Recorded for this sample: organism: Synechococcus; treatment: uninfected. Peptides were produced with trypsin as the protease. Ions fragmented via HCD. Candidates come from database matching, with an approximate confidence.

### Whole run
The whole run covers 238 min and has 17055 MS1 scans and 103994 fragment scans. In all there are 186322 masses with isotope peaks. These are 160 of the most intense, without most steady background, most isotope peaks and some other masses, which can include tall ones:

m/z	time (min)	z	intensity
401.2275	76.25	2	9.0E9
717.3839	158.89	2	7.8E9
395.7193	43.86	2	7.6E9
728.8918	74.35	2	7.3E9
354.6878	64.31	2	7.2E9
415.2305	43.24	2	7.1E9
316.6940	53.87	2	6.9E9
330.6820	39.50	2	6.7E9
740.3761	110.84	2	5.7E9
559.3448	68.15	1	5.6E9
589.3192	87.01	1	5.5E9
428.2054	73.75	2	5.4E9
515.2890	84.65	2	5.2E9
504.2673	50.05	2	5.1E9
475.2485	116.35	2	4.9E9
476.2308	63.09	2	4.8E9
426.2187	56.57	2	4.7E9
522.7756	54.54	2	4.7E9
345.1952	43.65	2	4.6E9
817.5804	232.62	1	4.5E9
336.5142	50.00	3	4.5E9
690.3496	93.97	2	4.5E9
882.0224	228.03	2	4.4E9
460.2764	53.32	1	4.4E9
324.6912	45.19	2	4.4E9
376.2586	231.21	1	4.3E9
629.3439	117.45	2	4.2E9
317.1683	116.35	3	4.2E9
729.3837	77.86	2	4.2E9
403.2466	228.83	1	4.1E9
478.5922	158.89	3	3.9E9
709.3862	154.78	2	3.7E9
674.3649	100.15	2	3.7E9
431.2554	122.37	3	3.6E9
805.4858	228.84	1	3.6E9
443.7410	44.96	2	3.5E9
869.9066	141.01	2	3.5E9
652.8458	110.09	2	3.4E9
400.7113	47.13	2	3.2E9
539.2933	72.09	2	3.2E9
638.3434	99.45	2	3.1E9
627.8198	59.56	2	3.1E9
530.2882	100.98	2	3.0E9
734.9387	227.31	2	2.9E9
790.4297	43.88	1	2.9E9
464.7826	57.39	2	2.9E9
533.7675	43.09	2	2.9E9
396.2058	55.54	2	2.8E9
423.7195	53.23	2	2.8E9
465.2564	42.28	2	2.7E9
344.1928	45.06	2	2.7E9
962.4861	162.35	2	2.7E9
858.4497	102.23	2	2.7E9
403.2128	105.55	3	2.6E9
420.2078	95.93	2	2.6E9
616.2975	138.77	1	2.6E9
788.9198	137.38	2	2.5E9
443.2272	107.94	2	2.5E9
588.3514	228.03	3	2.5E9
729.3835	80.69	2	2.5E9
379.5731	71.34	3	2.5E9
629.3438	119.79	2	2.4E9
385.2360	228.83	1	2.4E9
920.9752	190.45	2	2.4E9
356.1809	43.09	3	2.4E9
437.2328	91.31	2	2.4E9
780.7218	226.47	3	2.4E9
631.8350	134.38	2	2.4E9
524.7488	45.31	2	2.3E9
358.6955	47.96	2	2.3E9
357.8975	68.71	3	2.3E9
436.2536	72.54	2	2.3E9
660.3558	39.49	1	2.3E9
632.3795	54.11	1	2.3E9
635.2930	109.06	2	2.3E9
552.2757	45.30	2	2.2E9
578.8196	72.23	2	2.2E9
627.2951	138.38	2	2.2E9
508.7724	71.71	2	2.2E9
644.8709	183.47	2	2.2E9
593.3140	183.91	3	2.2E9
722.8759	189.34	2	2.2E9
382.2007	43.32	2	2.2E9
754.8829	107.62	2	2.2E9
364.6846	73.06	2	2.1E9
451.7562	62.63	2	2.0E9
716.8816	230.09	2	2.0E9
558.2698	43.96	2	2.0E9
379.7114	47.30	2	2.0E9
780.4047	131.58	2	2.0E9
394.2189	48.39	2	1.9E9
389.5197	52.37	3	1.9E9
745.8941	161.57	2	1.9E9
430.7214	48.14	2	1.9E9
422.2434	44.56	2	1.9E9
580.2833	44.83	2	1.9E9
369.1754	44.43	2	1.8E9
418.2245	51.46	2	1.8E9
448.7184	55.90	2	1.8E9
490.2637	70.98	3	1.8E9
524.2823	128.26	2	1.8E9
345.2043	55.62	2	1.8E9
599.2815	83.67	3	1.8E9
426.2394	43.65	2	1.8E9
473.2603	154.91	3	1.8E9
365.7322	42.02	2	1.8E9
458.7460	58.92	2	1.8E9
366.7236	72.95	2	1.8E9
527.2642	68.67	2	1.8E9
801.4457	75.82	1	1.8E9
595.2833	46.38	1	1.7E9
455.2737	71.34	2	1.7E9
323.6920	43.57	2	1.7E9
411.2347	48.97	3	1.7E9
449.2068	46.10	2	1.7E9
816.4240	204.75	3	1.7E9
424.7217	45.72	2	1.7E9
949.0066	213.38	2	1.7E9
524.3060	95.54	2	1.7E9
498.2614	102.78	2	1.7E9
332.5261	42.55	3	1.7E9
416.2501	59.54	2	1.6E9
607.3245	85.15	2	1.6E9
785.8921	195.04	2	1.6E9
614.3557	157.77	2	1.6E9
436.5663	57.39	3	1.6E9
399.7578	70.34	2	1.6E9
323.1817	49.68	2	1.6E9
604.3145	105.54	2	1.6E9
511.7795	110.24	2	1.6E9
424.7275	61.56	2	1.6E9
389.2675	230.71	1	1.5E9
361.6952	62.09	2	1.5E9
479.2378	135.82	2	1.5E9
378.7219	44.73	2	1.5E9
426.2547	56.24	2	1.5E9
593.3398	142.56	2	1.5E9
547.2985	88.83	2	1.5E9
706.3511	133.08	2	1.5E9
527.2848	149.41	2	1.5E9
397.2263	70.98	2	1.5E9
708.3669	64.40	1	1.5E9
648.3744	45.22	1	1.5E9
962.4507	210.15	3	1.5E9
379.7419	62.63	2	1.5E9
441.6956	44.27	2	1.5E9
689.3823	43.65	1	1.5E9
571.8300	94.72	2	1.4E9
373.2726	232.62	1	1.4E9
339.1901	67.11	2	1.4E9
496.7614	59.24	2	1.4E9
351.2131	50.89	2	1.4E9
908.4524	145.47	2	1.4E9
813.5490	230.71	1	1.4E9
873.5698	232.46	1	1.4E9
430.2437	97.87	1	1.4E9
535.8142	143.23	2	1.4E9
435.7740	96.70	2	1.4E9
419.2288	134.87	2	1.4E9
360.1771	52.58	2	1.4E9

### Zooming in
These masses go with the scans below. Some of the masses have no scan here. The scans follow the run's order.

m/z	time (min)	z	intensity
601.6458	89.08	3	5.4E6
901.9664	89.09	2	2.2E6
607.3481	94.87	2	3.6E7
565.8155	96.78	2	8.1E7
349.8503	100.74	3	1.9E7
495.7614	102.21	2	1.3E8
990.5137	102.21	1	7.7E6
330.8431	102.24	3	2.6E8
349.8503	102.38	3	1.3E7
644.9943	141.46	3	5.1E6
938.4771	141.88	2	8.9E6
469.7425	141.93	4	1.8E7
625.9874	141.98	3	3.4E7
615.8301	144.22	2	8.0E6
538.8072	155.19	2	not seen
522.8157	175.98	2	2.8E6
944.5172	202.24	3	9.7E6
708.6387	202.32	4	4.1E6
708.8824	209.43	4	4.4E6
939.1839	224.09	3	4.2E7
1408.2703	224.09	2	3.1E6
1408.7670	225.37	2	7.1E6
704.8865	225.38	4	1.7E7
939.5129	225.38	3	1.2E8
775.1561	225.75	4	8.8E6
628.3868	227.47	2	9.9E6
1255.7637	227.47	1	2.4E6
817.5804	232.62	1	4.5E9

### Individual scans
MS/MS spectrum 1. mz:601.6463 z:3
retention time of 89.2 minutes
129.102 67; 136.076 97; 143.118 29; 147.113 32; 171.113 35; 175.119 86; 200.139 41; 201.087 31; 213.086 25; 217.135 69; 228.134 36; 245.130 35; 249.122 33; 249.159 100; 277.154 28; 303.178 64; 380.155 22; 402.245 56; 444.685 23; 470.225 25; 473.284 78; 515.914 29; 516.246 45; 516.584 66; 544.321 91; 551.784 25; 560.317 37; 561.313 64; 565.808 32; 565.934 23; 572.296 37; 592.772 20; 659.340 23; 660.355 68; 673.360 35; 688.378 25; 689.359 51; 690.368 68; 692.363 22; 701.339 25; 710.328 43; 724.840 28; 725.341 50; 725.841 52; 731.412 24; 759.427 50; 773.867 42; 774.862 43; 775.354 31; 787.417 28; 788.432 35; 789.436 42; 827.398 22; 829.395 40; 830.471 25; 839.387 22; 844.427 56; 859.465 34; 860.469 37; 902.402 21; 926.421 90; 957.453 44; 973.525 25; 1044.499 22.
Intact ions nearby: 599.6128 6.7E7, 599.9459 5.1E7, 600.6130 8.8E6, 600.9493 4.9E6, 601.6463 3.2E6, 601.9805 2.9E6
Matched peaks: 175.119 y(1) +R | 303.178 y(3) +GA | 402.245 y(4) +V | 473.284 y(5) +A | 544.321 y(6) +A | 673.360 y(7) +E | 787.417 y(8) +N | 844.427 y(9) +G | 1044.499 y(11) +AE | 572.296 y(12)++ +V | 660.355 b(6) | 759.427 b(7) +V | 830.471 b(8) +A | 701.339 b(14)++ | 827.398 y(9)-NH3 | 829.395 y(17)-NH3++ | 228.134 int(AVG)
Peptide matches:
1) KDTTTIVAEGNEAAVGAR (99%)

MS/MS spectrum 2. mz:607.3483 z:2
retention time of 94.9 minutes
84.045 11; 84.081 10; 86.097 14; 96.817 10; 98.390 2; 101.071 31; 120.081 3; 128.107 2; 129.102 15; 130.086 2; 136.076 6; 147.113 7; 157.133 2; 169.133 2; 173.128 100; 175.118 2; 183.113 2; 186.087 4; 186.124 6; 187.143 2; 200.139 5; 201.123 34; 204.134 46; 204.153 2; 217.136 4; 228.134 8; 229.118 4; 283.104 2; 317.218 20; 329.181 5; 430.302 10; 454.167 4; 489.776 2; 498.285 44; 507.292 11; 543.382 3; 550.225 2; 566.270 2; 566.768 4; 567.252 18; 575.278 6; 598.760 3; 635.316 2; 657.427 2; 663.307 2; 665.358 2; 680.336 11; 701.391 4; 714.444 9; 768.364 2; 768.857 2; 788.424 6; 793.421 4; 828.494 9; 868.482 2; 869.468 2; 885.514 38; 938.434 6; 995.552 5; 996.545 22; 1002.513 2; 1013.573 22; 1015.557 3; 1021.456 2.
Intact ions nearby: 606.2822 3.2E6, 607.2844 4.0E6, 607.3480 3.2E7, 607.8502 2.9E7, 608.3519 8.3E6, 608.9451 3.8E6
Matched peaks: 147.113 y(1) +K | 204.134 y(2) +G | 317.218 y(3) +I | 430.302 y(4) +L | 543.382 y(5) +L | 657.427 y(6) +N | 714.444 y(7) +G | 828.494 y(8) +N | 885.514 y(9) +G | 1013.573 y(10) +Q | 507.292 y(10)++ | 201.123 b(2) +TV | 329.181 b(3) +Q | 129.102 y(1)-H2O | 130.086 y(1)-NH3 | 186.124 y(2)-H2O | 868.482 y(9)-NH3 | 996.545 y(10)-NH3 | 183.113 b(2)-H2O | 173.128 a(2) | 186.087 int(QG) | 200.139 int(VQ-CO) | 228.134 int(VQ) | 84.045 imm Q-NH3 | 84.081 imm K-NH3 | 86.097 imm L/I | 101.071 imm Q
Peptide matches:
1) TVQGNGNLLIGK (99%)

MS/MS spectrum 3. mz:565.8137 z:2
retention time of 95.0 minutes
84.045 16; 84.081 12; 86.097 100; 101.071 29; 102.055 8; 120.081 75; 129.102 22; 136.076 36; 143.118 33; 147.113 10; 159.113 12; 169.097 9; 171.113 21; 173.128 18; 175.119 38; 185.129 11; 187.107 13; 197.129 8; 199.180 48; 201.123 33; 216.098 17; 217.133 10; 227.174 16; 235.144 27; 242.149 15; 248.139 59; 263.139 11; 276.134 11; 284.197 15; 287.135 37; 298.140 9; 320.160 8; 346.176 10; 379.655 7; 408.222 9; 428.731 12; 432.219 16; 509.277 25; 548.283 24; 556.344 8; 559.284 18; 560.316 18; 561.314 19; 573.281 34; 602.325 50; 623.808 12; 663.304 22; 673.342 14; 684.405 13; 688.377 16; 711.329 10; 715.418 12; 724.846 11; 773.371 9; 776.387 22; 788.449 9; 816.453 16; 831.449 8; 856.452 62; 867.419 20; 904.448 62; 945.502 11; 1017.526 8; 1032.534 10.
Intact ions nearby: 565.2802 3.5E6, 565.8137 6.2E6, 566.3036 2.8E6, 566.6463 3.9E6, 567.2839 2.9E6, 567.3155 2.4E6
Matched peaks: 175.119 y(1) +R | 663.304 y(6) | 776.387 y(7) +L | 904.448 y(9) +GA | 1017.526 y(10) +L | 509.277 y(10)++ | 227.174 b(2) +LL | 284.197 b(3) +G | 287.135 y(2)-NH3 | 199.180 a(2) | 242.149 int(LGA) | 84.045 imm E-H2O | 86.097 imm L/I | 102.055 imm E
Peptide matches:
1) LLGALSNASER (99%)

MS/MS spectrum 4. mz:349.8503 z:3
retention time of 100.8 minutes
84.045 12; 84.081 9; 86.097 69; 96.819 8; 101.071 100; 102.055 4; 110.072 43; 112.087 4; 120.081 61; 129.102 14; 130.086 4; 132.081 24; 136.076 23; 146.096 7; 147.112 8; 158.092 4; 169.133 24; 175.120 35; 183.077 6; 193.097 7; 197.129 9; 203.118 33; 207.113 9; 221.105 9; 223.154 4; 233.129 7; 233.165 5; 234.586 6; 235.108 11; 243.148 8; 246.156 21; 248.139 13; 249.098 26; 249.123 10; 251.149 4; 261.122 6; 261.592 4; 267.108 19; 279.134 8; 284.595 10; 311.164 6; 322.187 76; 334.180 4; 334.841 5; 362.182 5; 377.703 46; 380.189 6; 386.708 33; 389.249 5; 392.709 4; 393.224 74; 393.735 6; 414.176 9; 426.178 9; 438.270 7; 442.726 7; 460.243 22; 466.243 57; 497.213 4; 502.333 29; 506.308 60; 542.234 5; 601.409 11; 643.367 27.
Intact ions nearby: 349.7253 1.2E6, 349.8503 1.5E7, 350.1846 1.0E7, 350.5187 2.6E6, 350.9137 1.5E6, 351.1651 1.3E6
Matched peaks: 175.120 y(1) +R | 246.156 y(2) +A | 393.224 y(3) +F | 506.308 y(4) +I | 643.367 y(5) +H | 322.187 y(5)++ | 386.708 y(6)++ +E | 460.243 y(7)++ +F | 542.234 b(4) | 158.092 y(1)-NH3 | 377.703 y(6)-H2O++ | 101.071 a(1) | 248.139 a(2) | 223.154 int(HI-CO) | 249.098 int(EH-H2O) | 251.149 int(HI) | 267.108 int(EH) | 414.176 int(FEH) | 84.045 imm E-H2O | 86.097 imm L/I | 102.055 imm E | 110.072 imm H | 112.087 imm R-NH3 | 120.081 imm F
Peptide matches:
1) (+57.02)-AFEHIFAR (85%)
2) something else (15%)

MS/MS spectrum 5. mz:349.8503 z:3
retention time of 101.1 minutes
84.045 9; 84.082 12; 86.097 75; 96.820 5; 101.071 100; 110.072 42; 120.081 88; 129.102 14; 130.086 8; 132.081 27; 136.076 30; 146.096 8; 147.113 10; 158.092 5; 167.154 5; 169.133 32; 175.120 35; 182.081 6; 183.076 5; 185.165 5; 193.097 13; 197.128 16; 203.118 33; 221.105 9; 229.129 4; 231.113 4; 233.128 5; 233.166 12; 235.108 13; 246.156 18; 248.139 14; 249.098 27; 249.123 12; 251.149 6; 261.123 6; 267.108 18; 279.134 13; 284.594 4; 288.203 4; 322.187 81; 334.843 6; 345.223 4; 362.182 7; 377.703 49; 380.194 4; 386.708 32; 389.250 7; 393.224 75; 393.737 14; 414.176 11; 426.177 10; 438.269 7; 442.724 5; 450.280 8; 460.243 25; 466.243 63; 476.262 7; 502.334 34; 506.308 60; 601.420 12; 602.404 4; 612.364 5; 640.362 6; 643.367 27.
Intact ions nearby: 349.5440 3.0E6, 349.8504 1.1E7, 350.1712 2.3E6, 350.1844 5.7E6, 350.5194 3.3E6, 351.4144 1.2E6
Same precursor as scan 4 and at about the same time. The peaks in common include scan 4's y(1), y(2), y(3), y(4), y(5), y(5)++, y(6)++ and y(7)++.
Matched peaks: 175.120 y(1) +R | 246.156 y(2) +A | 393.224 y(3) +F | 506.308 y(4) +I | 643.367 y(5) +H | 322.187 y(5)++ | 386.708 y(6)++ +E | 460.243 y(7)++ +F | 158.092 y(1)-NH3 | 229.129 y(2)-NH3 | 377.703 y(6)-H2O++ | 101.071 a(1) | 248.139 a(2) | 249.098 int(EH-H2O) | 251.149 int(HI) | 267.108 int(EH) | 362.182 int(EHI-H2O) | 380.194 int(EHI) | 414.176 int(FEH) | 84.045 imm E-H2O | 86.097 imm L/I | 110.072 imm H | 120.081 imm F
Peptide matches:
1) (+57.02)-AFEHIFAR (85%)
2) something else (15%)

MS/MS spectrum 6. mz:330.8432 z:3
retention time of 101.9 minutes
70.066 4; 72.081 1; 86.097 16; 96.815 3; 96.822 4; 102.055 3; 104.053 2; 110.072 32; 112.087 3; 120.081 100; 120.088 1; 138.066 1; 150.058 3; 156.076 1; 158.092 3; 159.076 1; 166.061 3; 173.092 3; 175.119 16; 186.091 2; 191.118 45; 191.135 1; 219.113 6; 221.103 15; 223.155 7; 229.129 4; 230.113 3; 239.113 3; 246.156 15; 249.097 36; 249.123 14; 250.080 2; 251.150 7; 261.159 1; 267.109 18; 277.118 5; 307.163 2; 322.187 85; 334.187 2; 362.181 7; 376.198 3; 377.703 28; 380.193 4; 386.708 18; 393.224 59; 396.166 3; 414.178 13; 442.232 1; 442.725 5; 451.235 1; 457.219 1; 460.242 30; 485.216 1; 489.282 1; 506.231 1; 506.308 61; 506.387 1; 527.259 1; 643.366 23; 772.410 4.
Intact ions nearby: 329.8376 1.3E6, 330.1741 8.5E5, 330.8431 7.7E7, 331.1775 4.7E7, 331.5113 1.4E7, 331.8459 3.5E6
Compared with scan 4, the neutral mass is about 57.02 Da lighter. Shared peaks include that scan's y(1), y(2), y(3), y(4), y(5), y(5)++, y(6)++ and y(7)++. Shifted by that mass: that scan's b(4) to 485.216.
Matched peaks: 175.119 y(1) +R | 246.156 y(2) +A | 393.224 y(3) +F | 506.308 y(4) +I | 643.366 y(5) +H | 322.187 y(5)++ | 772.410 y(6) +E | 386.708 y(6)++ | 460.242 y(7)++ +F | 307.163 y(7)+++ | 219.113 b(2) +AF | 485.216 b(4) +EH | 158.092 y(1)-NH3 | 229.129 y(2)-NH3 | 376.198 y(3)-NH3 | 489.282 y(4)-NH3 | 377.703 y(6)-H2O++ | 451.235 y(7)-H2O++ | 191.118 a(2) | 457.219 a(4) | 223.155 int(HI-CO) | 239.113 int(EH-CO) | 249.097 int(EH-H2O) | 249.123 int(FE-CO) | 251.150 int(HI) | 261.159 int(IF) | 267.109 int(EH) | 277.118 int(FE) | 362.181 int(EHI-H2O) | 380.193 int(EHI) | 396.166 int(FEH-H2O) | 414.178 int(FEH) | 527.259 int(FEHI) | 86.097 imm L/I | 102.055 imm E | 110.072 imm H | 112.087 imm R-NH3 | 120.081 imm F
Peptide matches:
1) AFEHIFAR (99%)

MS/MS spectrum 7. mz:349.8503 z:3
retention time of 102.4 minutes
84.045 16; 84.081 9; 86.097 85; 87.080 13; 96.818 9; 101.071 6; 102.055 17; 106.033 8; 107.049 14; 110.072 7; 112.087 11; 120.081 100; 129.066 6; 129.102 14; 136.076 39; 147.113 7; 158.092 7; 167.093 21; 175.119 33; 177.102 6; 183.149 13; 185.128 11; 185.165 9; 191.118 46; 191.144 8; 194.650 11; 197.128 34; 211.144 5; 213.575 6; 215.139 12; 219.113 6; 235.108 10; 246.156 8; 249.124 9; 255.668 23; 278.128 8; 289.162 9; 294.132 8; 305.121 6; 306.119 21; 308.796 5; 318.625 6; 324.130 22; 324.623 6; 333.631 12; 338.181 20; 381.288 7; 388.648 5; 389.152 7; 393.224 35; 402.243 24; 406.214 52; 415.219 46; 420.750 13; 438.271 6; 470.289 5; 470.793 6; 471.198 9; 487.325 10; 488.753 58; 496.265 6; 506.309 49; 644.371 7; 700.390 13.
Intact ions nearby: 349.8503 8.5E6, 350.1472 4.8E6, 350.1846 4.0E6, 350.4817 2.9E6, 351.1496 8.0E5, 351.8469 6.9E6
The same precursor as scan 4, but 2 min later. A modification may sit on another residue here, which would move the fragments between the two sites. Shared peaks include that scan's y(1), y(2), y(3) and y(4).
Matched peaks: 175.119 y(1) +R | 246.156 y(2) +A | 393.224 y(3) +F | 506.309 y(4) +I | 700.390 y(5) +H(+57.02) | 415.219 y(6)++ +E | 488.753 y(7)++ +F | 219.113 b(2) +AF | 158.092 y(1)-NH3 | 406.214 y(6)-H2O++ | 191.118 a(2) | 306.119 int(EH(+57.02)-H2O) | 324.130 int(EH(+57.02)) | 471.198 int(FEH(+57.02)) | 84.045 imm E-H2O | 86.097 imm L/I | 102.055 imm E | 110.072 imm H | 112.087 imm R-NH3 | 120.081 imm F
Peptide matches:
1) AFEH(+57.02)IFAR (75%)
2) something else (25%)

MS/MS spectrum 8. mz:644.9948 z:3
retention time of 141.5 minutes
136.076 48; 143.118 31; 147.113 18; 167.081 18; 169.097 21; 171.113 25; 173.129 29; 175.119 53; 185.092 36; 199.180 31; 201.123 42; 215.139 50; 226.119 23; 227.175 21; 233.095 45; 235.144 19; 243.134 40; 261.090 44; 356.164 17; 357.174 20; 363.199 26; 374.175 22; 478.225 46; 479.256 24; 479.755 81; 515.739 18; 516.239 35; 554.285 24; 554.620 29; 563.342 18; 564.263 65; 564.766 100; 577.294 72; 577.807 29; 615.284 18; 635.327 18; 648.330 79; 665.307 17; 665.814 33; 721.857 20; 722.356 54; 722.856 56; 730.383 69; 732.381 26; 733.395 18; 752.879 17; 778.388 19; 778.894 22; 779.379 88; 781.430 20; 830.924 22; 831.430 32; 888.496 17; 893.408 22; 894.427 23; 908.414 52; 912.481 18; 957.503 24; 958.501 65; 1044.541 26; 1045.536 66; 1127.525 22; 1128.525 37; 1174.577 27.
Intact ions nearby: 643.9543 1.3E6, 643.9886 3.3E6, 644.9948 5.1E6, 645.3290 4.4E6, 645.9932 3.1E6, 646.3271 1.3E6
Matched peaks: 175.119 y(1) +R | 363.199 y(3) +TS | 478.225 y(4) +D | 577.294 y(5) +V | 648.330 y(6) +A | 779.379 y(7) +M | 908.414 y(8) +E | 912.481 b(8) | 577.807 b(10)++ +LE | 356.164 int(LEM-H2O) | 374.175 int(LEM)
Peptide matches:
1) (+57.02)-EKPKGDSLLEMAVDTSR (20%)
2) EK(+57.02)PKGDSLLEMAVDTSR (20%)
3) EKPK(+57.02)GDSLLEMAVDTSR (20%)
4) EKPKGD(+57.02)SLLEMAVDTSR (10%)
5) something else (30%)
Localization is not certain.

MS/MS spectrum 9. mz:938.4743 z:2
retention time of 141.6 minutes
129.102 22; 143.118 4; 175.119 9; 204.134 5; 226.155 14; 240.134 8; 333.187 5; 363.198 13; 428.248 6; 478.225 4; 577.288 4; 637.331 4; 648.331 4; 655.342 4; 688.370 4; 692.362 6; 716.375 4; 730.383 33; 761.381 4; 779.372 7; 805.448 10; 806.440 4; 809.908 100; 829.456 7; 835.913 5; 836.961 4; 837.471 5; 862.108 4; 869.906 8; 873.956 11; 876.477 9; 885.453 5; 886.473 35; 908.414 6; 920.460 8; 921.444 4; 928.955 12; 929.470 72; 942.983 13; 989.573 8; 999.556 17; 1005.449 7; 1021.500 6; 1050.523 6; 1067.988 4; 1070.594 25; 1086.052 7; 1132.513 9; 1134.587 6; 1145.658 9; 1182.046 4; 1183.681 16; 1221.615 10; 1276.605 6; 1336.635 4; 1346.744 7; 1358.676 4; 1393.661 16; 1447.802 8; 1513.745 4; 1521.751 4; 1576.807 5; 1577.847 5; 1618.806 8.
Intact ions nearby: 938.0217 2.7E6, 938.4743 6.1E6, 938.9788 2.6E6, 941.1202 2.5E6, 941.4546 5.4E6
Matched peaks: 175.119 y(1) +R | 363.198 y(3) +TS | 478.225 y(4) +D | 577.288 y(5) +V | 648.331 y(6) +A | 779.372 y(7) +M | 908.414 y(8) +E | 1021.500 y(9) +L | 1134.587 y(10) +L | 1221.615 y(11) +S | 1336.635 y(12) +D | 1393.661 y(13) +G | 1521.751 y(14) +K | 761.381 y(14)++ | 1618.806 y(15) +P | 809.908 y(15)++ | 873.956 y(16)++ +K | 655.342 b(6) | 1513.745 b(14) | 240.134 b(2)-H2O | 637.331 b(6)-H2O | 929.470 p-H2O++ | 226.155 int(KP)
Peptide matches:
1) EKPKGDSLLEMAVDTSR (99%)

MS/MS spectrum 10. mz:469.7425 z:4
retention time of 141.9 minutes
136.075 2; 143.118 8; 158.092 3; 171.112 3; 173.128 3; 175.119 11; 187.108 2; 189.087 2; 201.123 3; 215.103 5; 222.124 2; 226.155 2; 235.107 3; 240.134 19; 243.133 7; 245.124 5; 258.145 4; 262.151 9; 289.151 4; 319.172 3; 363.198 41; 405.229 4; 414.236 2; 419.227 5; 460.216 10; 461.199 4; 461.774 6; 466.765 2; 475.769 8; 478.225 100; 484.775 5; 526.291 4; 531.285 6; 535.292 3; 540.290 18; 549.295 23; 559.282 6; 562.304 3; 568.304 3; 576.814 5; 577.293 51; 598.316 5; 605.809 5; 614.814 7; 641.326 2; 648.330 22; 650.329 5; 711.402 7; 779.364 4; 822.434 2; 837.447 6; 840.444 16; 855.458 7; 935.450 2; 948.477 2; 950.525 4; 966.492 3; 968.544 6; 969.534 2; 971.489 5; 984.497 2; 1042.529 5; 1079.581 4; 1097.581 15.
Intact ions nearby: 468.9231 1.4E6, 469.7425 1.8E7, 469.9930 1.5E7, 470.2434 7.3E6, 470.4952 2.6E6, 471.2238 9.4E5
Same neutral mass as scan 9, in a different charge state and at about the same time. The peaks in common include scan 9's y(1), y(3), y(4), y(5), y(6) and y(7).
Matched peaks: 175.119 y(1) +R | 262.151 y(2) +S | 363.198 y(3) +T | 478.225 y(4) +D | 577.293 y(5) +V | 289.151 y(5)++ | 648.330 y(6) +A | 779.364 y(7) +M | 258.145 b(2) +EK | 855.458 b(8) | 968.544 b(9) +L | 484.775 b(9)++ | 1097.581 b(10) +E | 549.295 b(10)++ | 614.814 b(11)++ +M | 650.329 b(12)++ +A | 158.092 y(1)-NH3 | 245.124 y(2)-NH3 | 460.216 y(4)-H2O | 461.199 y(4)-NH3 | 559.282 y(5)-H2O | 240.134 b(2)-H2O | 319.172 b(6)-H2O++ | 837.447 b(8)-H2O | 419.227 b(8)-H2O++ | 950.525 b(9)-H2O | 475.769 b(9)-H2O++ | 1079.581 b(10)-H2O | 540.290 b(10)-H2O++ | 605.809 b(11)-H2O++ | 641.326 b(12)-H2O++ | 143.118 int(AV-CO) | 171.112 int(AV) | 173.128 int(SL-CO) | 187.108 int(VD-CO) | 189.087 int(TS) | 201.123 int(SL) | 215.103 int(VD) | 226.155 int(KP) | 243.133 int(LE) | 598.316 int(PKGDSL)
Peptide matches:
1) EKPKGDSLLEMAVDTSR (99%)

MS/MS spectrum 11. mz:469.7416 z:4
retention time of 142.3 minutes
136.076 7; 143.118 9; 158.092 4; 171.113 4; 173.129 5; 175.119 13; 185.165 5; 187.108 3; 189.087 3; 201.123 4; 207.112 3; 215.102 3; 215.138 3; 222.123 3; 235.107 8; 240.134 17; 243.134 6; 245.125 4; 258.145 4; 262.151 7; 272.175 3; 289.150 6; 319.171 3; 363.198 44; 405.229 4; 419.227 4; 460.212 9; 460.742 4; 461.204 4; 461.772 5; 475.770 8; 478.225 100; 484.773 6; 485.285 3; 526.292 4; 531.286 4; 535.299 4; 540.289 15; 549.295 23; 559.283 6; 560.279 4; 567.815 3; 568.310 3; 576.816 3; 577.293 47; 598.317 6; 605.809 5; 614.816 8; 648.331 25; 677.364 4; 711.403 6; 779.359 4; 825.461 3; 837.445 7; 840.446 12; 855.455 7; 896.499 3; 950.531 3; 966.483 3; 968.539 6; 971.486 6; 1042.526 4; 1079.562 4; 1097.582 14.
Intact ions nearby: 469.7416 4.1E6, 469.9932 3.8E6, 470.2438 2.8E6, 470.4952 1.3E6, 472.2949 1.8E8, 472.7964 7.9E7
Same neutral mass as scan 9, in a different charge state. The peaks in common include scan 9's y(1), y(3), y(4), y(5) and y(6).
Matched peaks: 175.119 y(1) +R | 262.151 y(2) +S | 363.198 y(3) +T | 478.225 y(4) +D | 577.293 y(5) +V | 289.150 y(5)++ | 648.331 y(6) +A | 258.145 b(2) +EK | 855.455 b(8) | 968.539 b(9) +L | 484.773 b(9)++ | 1097.582 b(10) +E | 549.295 b(10)++ | 614.816 b(11)++ +M | 158.092 y(1)-NH3 | 245.125 y(2)-NH3 | 460.212 y(4)-H2O | 559.283 y(5)-H2O | 240.134 b(2)-H2O | 319.171 b(6)-H2O++ | 837.445 b(8)-H2O | 419.227 b(8)-H2O++ | 950.531 b(9)-H2O | 475.770 b(9)-H2O++ | 540.289 b(10)-H2O++ | 605.809 b(11)-H2O++ | 143.118 int(AV-CO) | 171.113 int(AV) | 173.129 int(SL-CO) | 187.108 int(VD-CO) | 189.087 int(TS) | 201.123 int(SL) | 215.102 int(VD) | 215.138 int(LE-CO) | 243.134 int(LE) | 598.317 int(PKGDSL)
Peptide matches:
1) EKPKGDSLLEMAVDTSR (99%)

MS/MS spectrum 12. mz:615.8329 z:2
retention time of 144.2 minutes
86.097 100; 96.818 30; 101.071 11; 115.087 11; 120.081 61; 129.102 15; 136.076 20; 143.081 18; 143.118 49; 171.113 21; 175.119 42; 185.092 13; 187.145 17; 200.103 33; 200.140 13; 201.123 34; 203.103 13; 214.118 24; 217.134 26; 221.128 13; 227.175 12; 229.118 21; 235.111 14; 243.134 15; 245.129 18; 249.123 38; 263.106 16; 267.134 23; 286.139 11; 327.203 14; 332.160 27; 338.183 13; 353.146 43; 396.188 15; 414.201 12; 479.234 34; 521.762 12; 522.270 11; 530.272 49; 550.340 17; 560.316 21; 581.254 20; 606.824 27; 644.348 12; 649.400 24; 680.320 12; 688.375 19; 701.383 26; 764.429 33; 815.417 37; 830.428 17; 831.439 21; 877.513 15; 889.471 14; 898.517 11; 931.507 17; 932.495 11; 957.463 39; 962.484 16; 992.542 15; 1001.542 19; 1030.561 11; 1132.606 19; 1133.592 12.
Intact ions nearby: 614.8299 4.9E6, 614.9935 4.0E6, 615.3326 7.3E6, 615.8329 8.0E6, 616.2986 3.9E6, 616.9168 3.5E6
Matched peaks: 175.119 y(1) +R | 701.383 y(7) | 830.428 y(8) +E | 229.118 b(2) +VE | 286.139 b(3) +G | 201.123 a(2) | 86.097 imm L/I | 831.439 y(8) 13C
Peptide matches:
1) VEGIEDVAAGLR via the M+2 peak (60%)
2) something else (40%)

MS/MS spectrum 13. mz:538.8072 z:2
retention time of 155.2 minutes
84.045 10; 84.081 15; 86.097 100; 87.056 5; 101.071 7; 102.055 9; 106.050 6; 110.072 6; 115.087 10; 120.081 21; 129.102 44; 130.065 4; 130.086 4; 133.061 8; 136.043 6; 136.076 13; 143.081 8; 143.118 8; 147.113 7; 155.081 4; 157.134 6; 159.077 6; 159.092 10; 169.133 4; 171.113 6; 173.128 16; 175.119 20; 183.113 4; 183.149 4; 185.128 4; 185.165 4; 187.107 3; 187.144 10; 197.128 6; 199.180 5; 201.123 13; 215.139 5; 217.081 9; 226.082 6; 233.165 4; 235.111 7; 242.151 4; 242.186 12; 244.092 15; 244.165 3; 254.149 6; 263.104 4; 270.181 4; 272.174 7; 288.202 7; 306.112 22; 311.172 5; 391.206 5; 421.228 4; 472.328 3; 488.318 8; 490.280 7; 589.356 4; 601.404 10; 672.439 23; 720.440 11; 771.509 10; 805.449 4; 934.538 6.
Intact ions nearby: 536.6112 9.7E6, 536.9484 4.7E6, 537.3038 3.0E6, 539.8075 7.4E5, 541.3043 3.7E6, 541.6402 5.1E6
Matched peaks: 175.119 y(1) +R | 288.202 y(2) +L | 488.318 y(4) +SL | 601.404 y(5) +L | 672.439 y(6) +A | 771.509 y(7) +V | 934.538 y(8) +M(+31.99) | 143.081 b(2) +AA | 306.112 b(3) +M(+31.99) | 115.087 a(2) | 86.097 imm L/I
Peptide matches:
1) AAM(+31.99)VALSLLR (90%)

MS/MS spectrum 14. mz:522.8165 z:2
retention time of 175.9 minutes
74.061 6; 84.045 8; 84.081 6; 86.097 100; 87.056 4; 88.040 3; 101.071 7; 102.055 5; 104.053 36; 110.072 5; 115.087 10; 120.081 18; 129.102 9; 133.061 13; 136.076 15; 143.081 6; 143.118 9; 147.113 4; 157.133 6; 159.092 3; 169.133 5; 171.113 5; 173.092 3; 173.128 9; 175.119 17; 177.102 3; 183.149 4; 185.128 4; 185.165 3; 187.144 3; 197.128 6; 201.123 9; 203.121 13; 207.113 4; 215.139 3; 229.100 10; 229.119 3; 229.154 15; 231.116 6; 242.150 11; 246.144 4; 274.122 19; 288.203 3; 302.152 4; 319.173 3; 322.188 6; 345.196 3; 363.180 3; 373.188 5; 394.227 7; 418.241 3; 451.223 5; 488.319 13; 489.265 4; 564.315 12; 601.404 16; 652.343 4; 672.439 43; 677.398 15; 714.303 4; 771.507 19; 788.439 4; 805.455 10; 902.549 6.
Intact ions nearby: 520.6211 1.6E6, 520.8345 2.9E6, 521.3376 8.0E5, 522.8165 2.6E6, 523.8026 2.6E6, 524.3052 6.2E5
Against scan 13, this peptide measures about 31.98 Da lighter. Recurring here: that scan's b(2), y(1), y(2), y(4), y(5), y(6) and y(7). Shifted by that mass: scan 13's y(8) to 902.549.
Matched peaks: 175.119 y(1) +R | 288.203 y(2) +L | 488.319 y(4) +SL | 601.404 y(5) +L | 672.439 y(6) +A | 771.507 y(7) +V | 902.549 y(8) +M | 143.081 b(2) +AA | 274.122 b(3) +M | 373.188 b(4) +V | 115.087 a(2) | 345.196 a(4) | 143.118 int(VA-CO) | 157.133 int(AL-CO) | 171.113 int(VA) | 173.128 int(LS-CO) | 185.128 int(AL) | 201.123 int(LS) | 203.121 int(MV-CO) | 231.116 int(MV) | 302.152 int(AMV) | 86.097 imm L/I | 104.053 imm M
Peptide matches:
1) AAMVALSLLR (99%)

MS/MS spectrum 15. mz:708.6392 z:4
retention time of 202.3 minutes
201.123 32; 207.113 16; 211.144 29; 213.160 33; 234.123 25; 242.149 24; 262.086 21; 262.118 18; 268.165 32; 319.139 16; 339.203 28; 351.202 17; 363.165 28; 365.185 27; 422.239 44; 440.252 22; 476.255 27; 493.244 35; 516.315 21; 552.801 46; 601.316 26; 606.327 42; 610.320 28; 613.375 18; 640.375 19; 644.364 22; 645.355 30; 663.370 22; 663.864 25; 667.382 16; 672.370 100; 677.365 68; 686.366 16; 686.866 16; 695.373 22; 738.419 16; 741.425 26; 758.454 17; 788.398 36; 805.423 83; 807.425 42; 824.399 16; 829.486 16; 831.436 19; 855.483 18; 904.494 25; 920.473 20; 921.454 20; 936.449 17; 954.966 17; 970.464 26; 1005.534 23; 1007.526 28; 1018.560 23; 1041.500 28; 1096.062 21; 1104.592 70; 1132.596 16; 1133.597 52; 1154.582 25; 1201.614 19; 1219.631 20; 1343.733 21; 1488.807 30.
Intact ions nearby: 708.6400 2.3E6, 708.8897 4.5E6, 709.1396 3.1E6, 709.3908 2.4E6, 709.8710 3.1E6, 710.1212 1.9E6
Matched peaks: 365.185 y(3) +AM(+15.99)K | 493.244 y(4) +Q | 606.327 y(5) +I | 677.365 y(6) +A | 805.423 y(7) +Q | 904.494 y(8) +V | 1005.534 y(9) +T | 1133.597 y(11) +GA | 1343.733 y(13) +PI | 672.370 y(13)++ | 213.160 b(2) +VL | 1018.560 b(9) | 1132.596 b(10) +N | 1219.631 b(11) +S | 610.320 b(11)++ | 695.373 b(13)++ +LG | 1488.807 b(14) +V | 741.425 y(7)-CH4SO | 788.398 y(7)-NH3 | 640.375 y(13)-CH4SO++ | 663.370 y(13)-H2O++ | 663.864 y(13)-NH3++ | 1201.614 b(11)-H2O | 601.316 b(11)-H2O++ | 686.366 b(13)-H2O++ | 201.123 int(SL) | 211.144 int(PI) | 242.149 int(IQ) | 268.165 int(PIG) | 339.203 int(PIGA) | 440.252 int(PIGAT) | 686.866 b(13)-H2O++ 13C
Peptide matches:
1) VLNGLKETYNSLGVPIGATVQAIQAM(+15.99)K (99%)

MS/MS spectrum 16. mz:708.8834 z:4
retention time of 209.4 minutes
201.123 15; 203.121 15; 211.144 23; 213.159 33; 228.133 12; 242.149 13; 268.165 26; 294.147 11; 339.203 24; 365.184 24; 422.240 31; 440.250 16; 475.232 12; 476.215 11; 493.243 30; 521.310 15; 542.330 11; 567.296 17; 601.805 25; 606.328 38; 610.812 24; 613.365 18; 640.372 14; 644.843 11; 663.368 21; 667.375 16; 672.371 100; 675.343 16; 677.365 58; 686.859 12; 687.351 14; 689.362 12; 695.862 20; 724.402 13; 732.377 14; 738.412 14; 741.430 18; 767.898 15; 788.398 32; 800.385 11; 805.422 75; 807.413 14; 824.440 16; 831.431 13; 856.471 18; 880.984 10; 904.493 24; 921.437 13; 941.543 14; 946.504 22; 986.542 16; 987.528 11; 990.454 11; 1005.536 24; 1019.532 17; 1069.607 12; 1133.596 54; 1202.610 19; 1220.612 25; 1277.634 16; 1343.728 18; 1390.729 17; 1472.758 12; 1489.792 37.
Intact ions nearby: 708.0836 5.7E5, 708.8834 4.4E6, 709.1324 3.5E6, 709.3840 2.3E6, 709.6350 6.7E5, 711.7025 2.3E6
Compared with scan 15, the neutral mass is about 0.98 Da heavier. Shared peaks include that scan's y(4), y(5), y(6), y(7), y(8), y(9), y(13) and y(13)++. Shifted by that mass, divided by the ion's charge: that scan's b(9) to 1019.532, b(10) to 1133.596, b(11) to 1220.612, b(11)++ to 610.812, b(13)++ to 695.862.
Matched peaks: 294.147 y(2) +M(+15.99)K | 365.184 y(3) +A | 493.243 y(4) +Q | 606.328 y(5) +I | 677.365 y(6) +A | 805.422 y(7) +Q | 904.493 y(8) +V | 1005.536 y(9) +T | 1343.728 y(13) | 672.371 y(13)++ | 213.159 b(2) +VL | 856.471 b(8) | 1019.532 b(9) +Y | 1133.596 b(10) +N | 567.296 b(10)++ | 1220.612 b(11) +S | 610.812 b(11)++ | 1390.729 b(13) +LG | 695.862 b(13)++ | 1489.792 b(14) +V | 475.232 y(4)-H2O | 476.215 y(4)-NH3 | 542.330 y(5)-CH4SO | 613.365 y(6)-CH4SO | 741.430 y(7)-CH4SO | 788.398 y(7)-NH3 | 941.543 y(9)-CH4SO | 987.528 y(9)-H2O | 640.372 y(13)-CH4SO++ | 663.368 y(13)-H2O++ | 1202.610 b(11)-H2O | 601.805 b(11)-H2O++ | 686.859 b(13)-H2O++ | 687.351 b(13)-NH3++ | 1472.758 b(14)-NH3 | 201.123 int(SL) | 211.144 int(PI) | 228.133 int(VQ) | 242.149 int(IQ) | 268.165 int(PIG) | 339.203 int(PIGA) | 440.250 int(PIGAT)
Peptide matches:
1) VLN(+0.98)GLKETYNSLGVPIGATVQAIQAM(+15.99)K (90%)

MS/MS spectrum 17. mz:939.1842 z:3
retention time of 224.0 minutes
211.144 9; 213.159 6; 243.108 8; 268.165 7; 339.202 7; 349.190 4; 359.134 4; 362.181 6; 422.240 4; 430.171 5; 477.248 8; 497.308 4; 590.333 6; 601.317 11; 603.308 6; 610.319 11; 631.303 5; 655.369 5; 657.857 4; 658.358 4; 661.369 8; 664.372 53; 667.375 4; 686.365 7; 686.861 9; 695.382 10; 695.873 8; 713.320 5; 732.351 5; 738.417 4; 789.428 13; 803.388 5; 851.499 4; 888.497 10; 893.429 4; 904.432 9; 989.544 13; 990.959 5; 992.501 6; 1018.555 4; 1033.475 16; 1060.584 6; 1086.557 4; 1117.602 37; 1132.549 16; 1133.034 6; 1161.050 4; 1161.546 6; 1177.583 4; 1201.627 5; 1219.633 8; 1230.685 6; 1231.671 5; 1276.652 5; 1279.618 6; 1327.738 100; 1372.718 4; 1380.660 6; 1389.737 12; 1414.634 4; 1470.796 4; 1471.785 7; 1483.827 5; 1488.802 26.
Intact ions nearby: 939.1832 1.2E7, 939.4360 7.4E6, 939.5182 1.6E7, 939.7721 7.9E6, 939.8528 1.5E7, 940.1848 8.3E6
Relative to scan 15, the neutral mass is about 16.00 Da lighter. Shared peaks include scan 15's b(2), b(9), b(11), b(11)++ and b(14). Moved by the same mass: scan 15's y(3) to 349.190, y(4) to 477.248, y(5) to 590.333, y(6) to 661.369, y(7) to 789.428.
Matched peaks: 349.190 y(3) +AMK | 477.248 y(4) +Q | 590.333 y(5) +I | 661.369 y(6) +A | 789.428 y(7) +Q | 888.497 y(8) +V | 989.544 y(9) +T | 1060.584 y(10) +A | 1117.602 y(11) +G | 1230.685 y(12) +I | 1327.738 y(13) +P | 664.372 y(13)++ | 1483.827 y(15) +GV | 213.159 b(2) +VL | 497.308 b(5) +NGL | 1018.555 b(9) | 1219.633 b(11) +NS | 610.319 b(11)++ | 1389.737 b(13) +LG | 1488.802 b(14) +V | 655.369 y(13)-H2O++ | 1201.627 b(11)-H2O | 601.317 b(11)-H2O++ | 657.857 b(12)-H2O++ | 1372.718 b(13)-NH3 | 686.365 b(13)-H2O++ | 686.861 b(13)-NH3++ | 1470.796 b(14)-H2O | 1471.785 b(14)-NH3 | 211.144 int(PI) | 268.165 int(PIG) | 339.202 int(PIGA) | 658.358 b(12)-H2O++ 13C
Peptide matches:
1) VLNGLKETYNSLGVPIGATVQAIQAMK (99%)

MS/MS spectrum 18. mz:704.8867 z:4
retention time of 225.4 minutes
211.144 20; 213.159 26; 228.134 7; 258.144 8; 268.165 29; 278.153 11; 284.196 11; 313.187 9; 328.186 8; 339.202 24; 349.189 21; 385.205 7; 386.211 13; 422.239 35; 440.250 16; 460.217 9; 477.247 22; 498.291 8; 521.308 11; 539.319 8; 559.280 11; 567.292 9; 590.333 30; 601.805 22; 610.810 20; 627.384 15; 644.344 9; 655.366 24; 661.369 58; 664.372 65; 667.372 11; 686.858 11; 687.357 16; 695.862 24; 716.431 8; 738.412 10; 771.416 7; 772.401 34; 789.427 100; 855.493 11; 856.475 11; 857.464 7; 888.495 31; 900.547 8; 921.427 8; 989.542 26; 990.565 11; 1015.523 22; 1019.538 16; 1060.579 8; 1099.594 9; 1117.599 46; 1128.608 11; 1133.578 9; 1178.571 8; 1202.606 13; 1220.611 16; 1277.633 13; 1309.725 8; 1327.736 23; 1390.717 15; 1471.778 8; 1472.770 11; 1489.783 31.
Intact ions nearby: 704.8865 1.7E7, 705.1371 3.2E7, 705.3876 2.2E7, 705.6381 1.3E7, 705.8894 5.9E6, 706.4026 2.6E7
Compared with scan 17, the neutral mass is about 0.99 Da heavier. Recurring here: scan 17's y(6), y(7), y(8), y(9), y(10), y(11), y(13) and y(13)++. Shifted by that mass, divided by the ion's charge: scan 17's b(5) to 498.291, b(9) to 1019.538, b(11) to 1220.611, b(11)++ to 610.810, b(13) to 1390.717.
Matched peaks: 278.153 y(2) +MK | 349.189 y(3) +A | 477.247 y(4) +Q | 590.333 y(5) +I | 661.369 y(6) +A | 789.427 y(7) +Q | 888.495 y(8) +V | 989.542 y(9) +T | 1060.579 y(10) +A | 1117.599 y(11) +G | 1327.736 y(13) +PI | 664.372 y(13)++ | 213.159 b(2) +VL | 328.186 b(3) +N(+0.98) | 385.205 b(4) +G | 498.291 b(5) +L | 856.475 b(8) +KET | 1019.538 b(9) +Y | 1133.578 b(10) +N | 567.292 b(10)++ | 1220.611 b(11) +S | 610.810 b(11)++ | 1390.717 b(13) +LG | 695.862 b(13)++ | 1489.783 b(14) +V | 460.217 y(4)-NH3 | 644.344 y(6)-NH3 | 772.401 y(7)-NH3 | 1099.594 y(11)-H2O | 1309.725 y(13)-H2O | 655.366 y(13)-H2O++ | 1202.606 b(11)-H2O | 601.805 b(11)-H2O++ | 686.858 b(13)-H2O++ | 1471.778 b(14)-H2O | 1472.770 b(14)-NH3 | 211.144 int(PI) | 228.134 int(VQ) | 258.144 int(KE) | 268.165 int(PIG) | 313.187 int(QAI) | 339.202 int(PIGA) | 440.250 int(PIGAT) | 539.319 int(PIGATV) | 687.357 b(13)-H2O++ 13C
Peptide matches:
1) VLN(+0.98)GLKETYNSLGVPIGATVQAIQAMK (98%)

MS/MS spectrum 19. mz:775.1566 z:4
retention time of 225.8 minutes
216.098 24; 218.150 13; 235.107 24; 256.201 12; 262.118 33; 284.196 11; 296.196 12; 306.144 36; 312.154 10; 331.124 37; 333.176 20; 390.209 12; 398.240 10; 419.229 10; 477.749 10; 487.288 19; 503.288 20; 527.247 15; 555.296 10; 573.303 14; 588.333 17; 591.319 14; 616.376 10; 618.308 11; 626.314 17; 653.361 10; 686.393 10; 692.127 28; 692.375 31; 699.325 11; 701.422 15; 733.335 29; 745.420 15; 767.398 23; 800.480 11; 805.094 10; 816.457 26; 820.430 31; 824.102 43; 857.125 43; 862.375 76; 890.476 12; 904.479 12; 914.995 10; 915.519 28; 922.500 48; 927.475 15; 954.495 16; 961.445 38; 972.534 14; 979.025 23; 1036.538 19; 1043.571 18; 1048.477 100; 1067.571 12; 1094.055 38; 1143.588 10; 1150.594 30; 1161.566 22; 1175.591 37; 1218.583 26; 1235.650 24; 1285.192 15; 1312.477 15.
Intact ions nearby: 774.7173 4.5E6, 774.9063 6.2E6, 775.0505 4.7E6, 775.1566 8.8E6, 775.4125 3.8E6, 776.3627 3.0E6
Matched peaks: 914.995 y(16)++ | 979.025 y(18)++ +GA | 1036.538 y(19)++ +D | 1094.055 y(20)++ +D | 1150.594 y(21)++ +L | 767.398 y(21)+++ | 805.094 y(22)+++ +L | 1235.650 y(23)++ +G | 824.102 y(23)+++ | 1285.192 y(24)++ +V | 857.125 y(24)+++ | 922.500 y(26)+++ +PV | 216.098 b(3) +SGA | 331.124 b(4) +D | 527.247 b(6) +PV | 626.314 b(7) +V | 284.196 int(GLL) | 296.196 int(PVV) | 312.154 int(DPV)
Peptide matches:
1) SGADPVVGLLDDGADDVLRKPFGLEELAAR via the M+2 peak (90%)

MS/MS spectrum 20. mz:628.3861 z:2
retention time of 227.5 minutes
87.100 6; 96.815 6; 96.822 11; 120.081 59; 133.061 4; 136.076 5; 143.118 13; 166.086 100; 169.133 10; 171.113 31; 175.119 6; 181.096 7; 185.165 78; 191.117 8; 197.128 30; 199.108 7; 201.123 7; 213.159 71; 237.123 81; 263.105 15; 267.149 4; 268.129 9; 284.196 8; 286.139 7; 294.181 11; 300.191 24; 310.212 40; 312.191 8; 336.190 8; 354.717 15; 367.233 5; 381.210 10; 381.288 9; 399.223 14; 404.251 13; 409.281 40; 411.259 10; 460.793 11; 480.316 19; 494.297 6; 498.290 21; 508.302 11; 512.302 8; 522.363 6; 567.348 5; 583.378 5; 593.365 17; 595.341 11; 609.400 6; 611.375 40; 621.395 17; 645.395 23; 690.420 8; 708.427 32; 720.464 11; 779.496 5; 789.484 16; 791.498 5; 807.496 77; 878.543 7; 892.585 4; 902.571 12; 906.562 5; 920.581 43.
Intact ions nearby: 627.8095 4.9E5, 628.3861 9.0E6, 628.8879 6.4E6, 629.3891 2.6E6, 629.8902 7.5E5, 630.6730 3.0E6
Matched peaks: 166.086 y(1) +F | 237.123 y(2) +A | 336.190 y(3) +V | 645.395 y(6) +PVI | 213.159 b(2) +VI | 300.191 b(3) +S | 498.290 b(5) +PT | 611.375 b(6) +L | 708.427 b(7) +P | 807.496 b(8) +V | 920.581 b(9) +I | 593.365 b(6)-H2O | 690.420 b(7)-H2O | 789.484 b(8)-H2O | 902.571 b(9)-H2O | 185.165 a(2) | 583.378 a(6) | 779.496 a(8) | 892.585 a(9) | 143.118 int(VA-CO) | 169.133 int(PV-CO) | 171.113 int(VA) | 181.096 int(PT-H2O) | 197.128 int(PV) | 199.108 int(PT) | 201.123 int(IS) | 268.129 int(SPT-H2O) | 284.196 int(IVA) | 286.139 int(SPT) | 294.181 int(PTL-H2O) | 310.212 int(LPV) | 312.191 int(PTL) | 399.223 int(ISPT) | 409.281 int(PVIV) | 411.259 int(TLPV) | 480.316 int(PVIVA) | 621.395 int(PTLPVI) | 120.081 imm F
Peptide matches:
1) VISPTLPVIVAF (99%)

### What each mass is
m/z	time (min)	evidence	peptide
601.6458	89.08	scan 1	KDTTTIVAEGNEAAVGAR
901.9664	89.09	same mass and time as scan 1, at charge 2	KDTTTIVAEGNEAAVGAR
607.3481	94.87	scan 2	TVQGNGNLLIGK
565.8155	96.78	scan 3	LLGALSNASER
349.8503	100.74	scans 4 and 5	(+57.02)-AFEHIFAR
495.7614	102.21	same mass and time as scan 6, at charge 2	AFEHIFAR
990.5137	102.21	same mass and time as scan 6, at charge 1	AFEHIFAR
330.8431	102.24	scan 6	AFEHIFAR
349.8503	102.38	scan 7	AFEH(+57.02)IFAR (uncertain)
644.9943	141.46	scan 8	(+57.02)-EKPKGDSLLEMAVDTSR (only a guess)
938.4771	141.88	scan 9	EKPKGDSLLEMAVDTSR
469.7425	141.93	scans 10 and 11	EKPKGDSLLEMAVDTSR
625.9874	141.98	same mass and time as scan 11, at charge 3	EKPKGDSLLEMAVDTSR
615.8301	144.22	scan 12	VEGIEDVAAGLR via the M+2 peak (uncertain)
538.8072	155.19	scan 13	AAM(+31.99)VALSLLR
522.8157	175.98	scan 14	AAMVALSLLR
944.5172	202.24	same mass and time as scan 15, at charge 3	VLNGLKETYNSLGVPIGATVQAIQAM(+15.99)K
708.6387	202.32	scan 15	VLNGLKETYNSLGVPIGATVQAIQAM(+15.99)K
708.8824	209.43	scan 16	VLN(+0.98)GLKETYNSLGVPIGATVQAIQAM(+15.99)K
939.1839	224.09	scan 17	VLNGLKETYNSLGVPIGATVQAIQAMK
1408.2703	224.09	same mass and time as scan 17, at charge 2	VLNGLKETYNSLGVPIGATVQAIQAMK
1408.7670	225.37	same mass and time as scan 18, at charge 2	VLN(+0.98)GLKETYNSLGVPIGATVQAIQAMK
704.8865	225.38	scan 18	VLN(+0.98)GLKETYNSLGVPIGATVQAIQAMK
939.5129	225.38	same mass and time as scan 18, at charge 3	VLN(+0.98)GLKETYNSLGVPIGATVQAIQAMK
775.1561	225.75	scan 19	SGADPVVGLLDDGADDVLRKPFGLEELAAR via the M+2 peak
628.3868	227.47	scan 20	VISPTLPVIVAF
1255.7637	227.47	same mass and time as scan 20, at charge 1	VISPTLPVIVAF
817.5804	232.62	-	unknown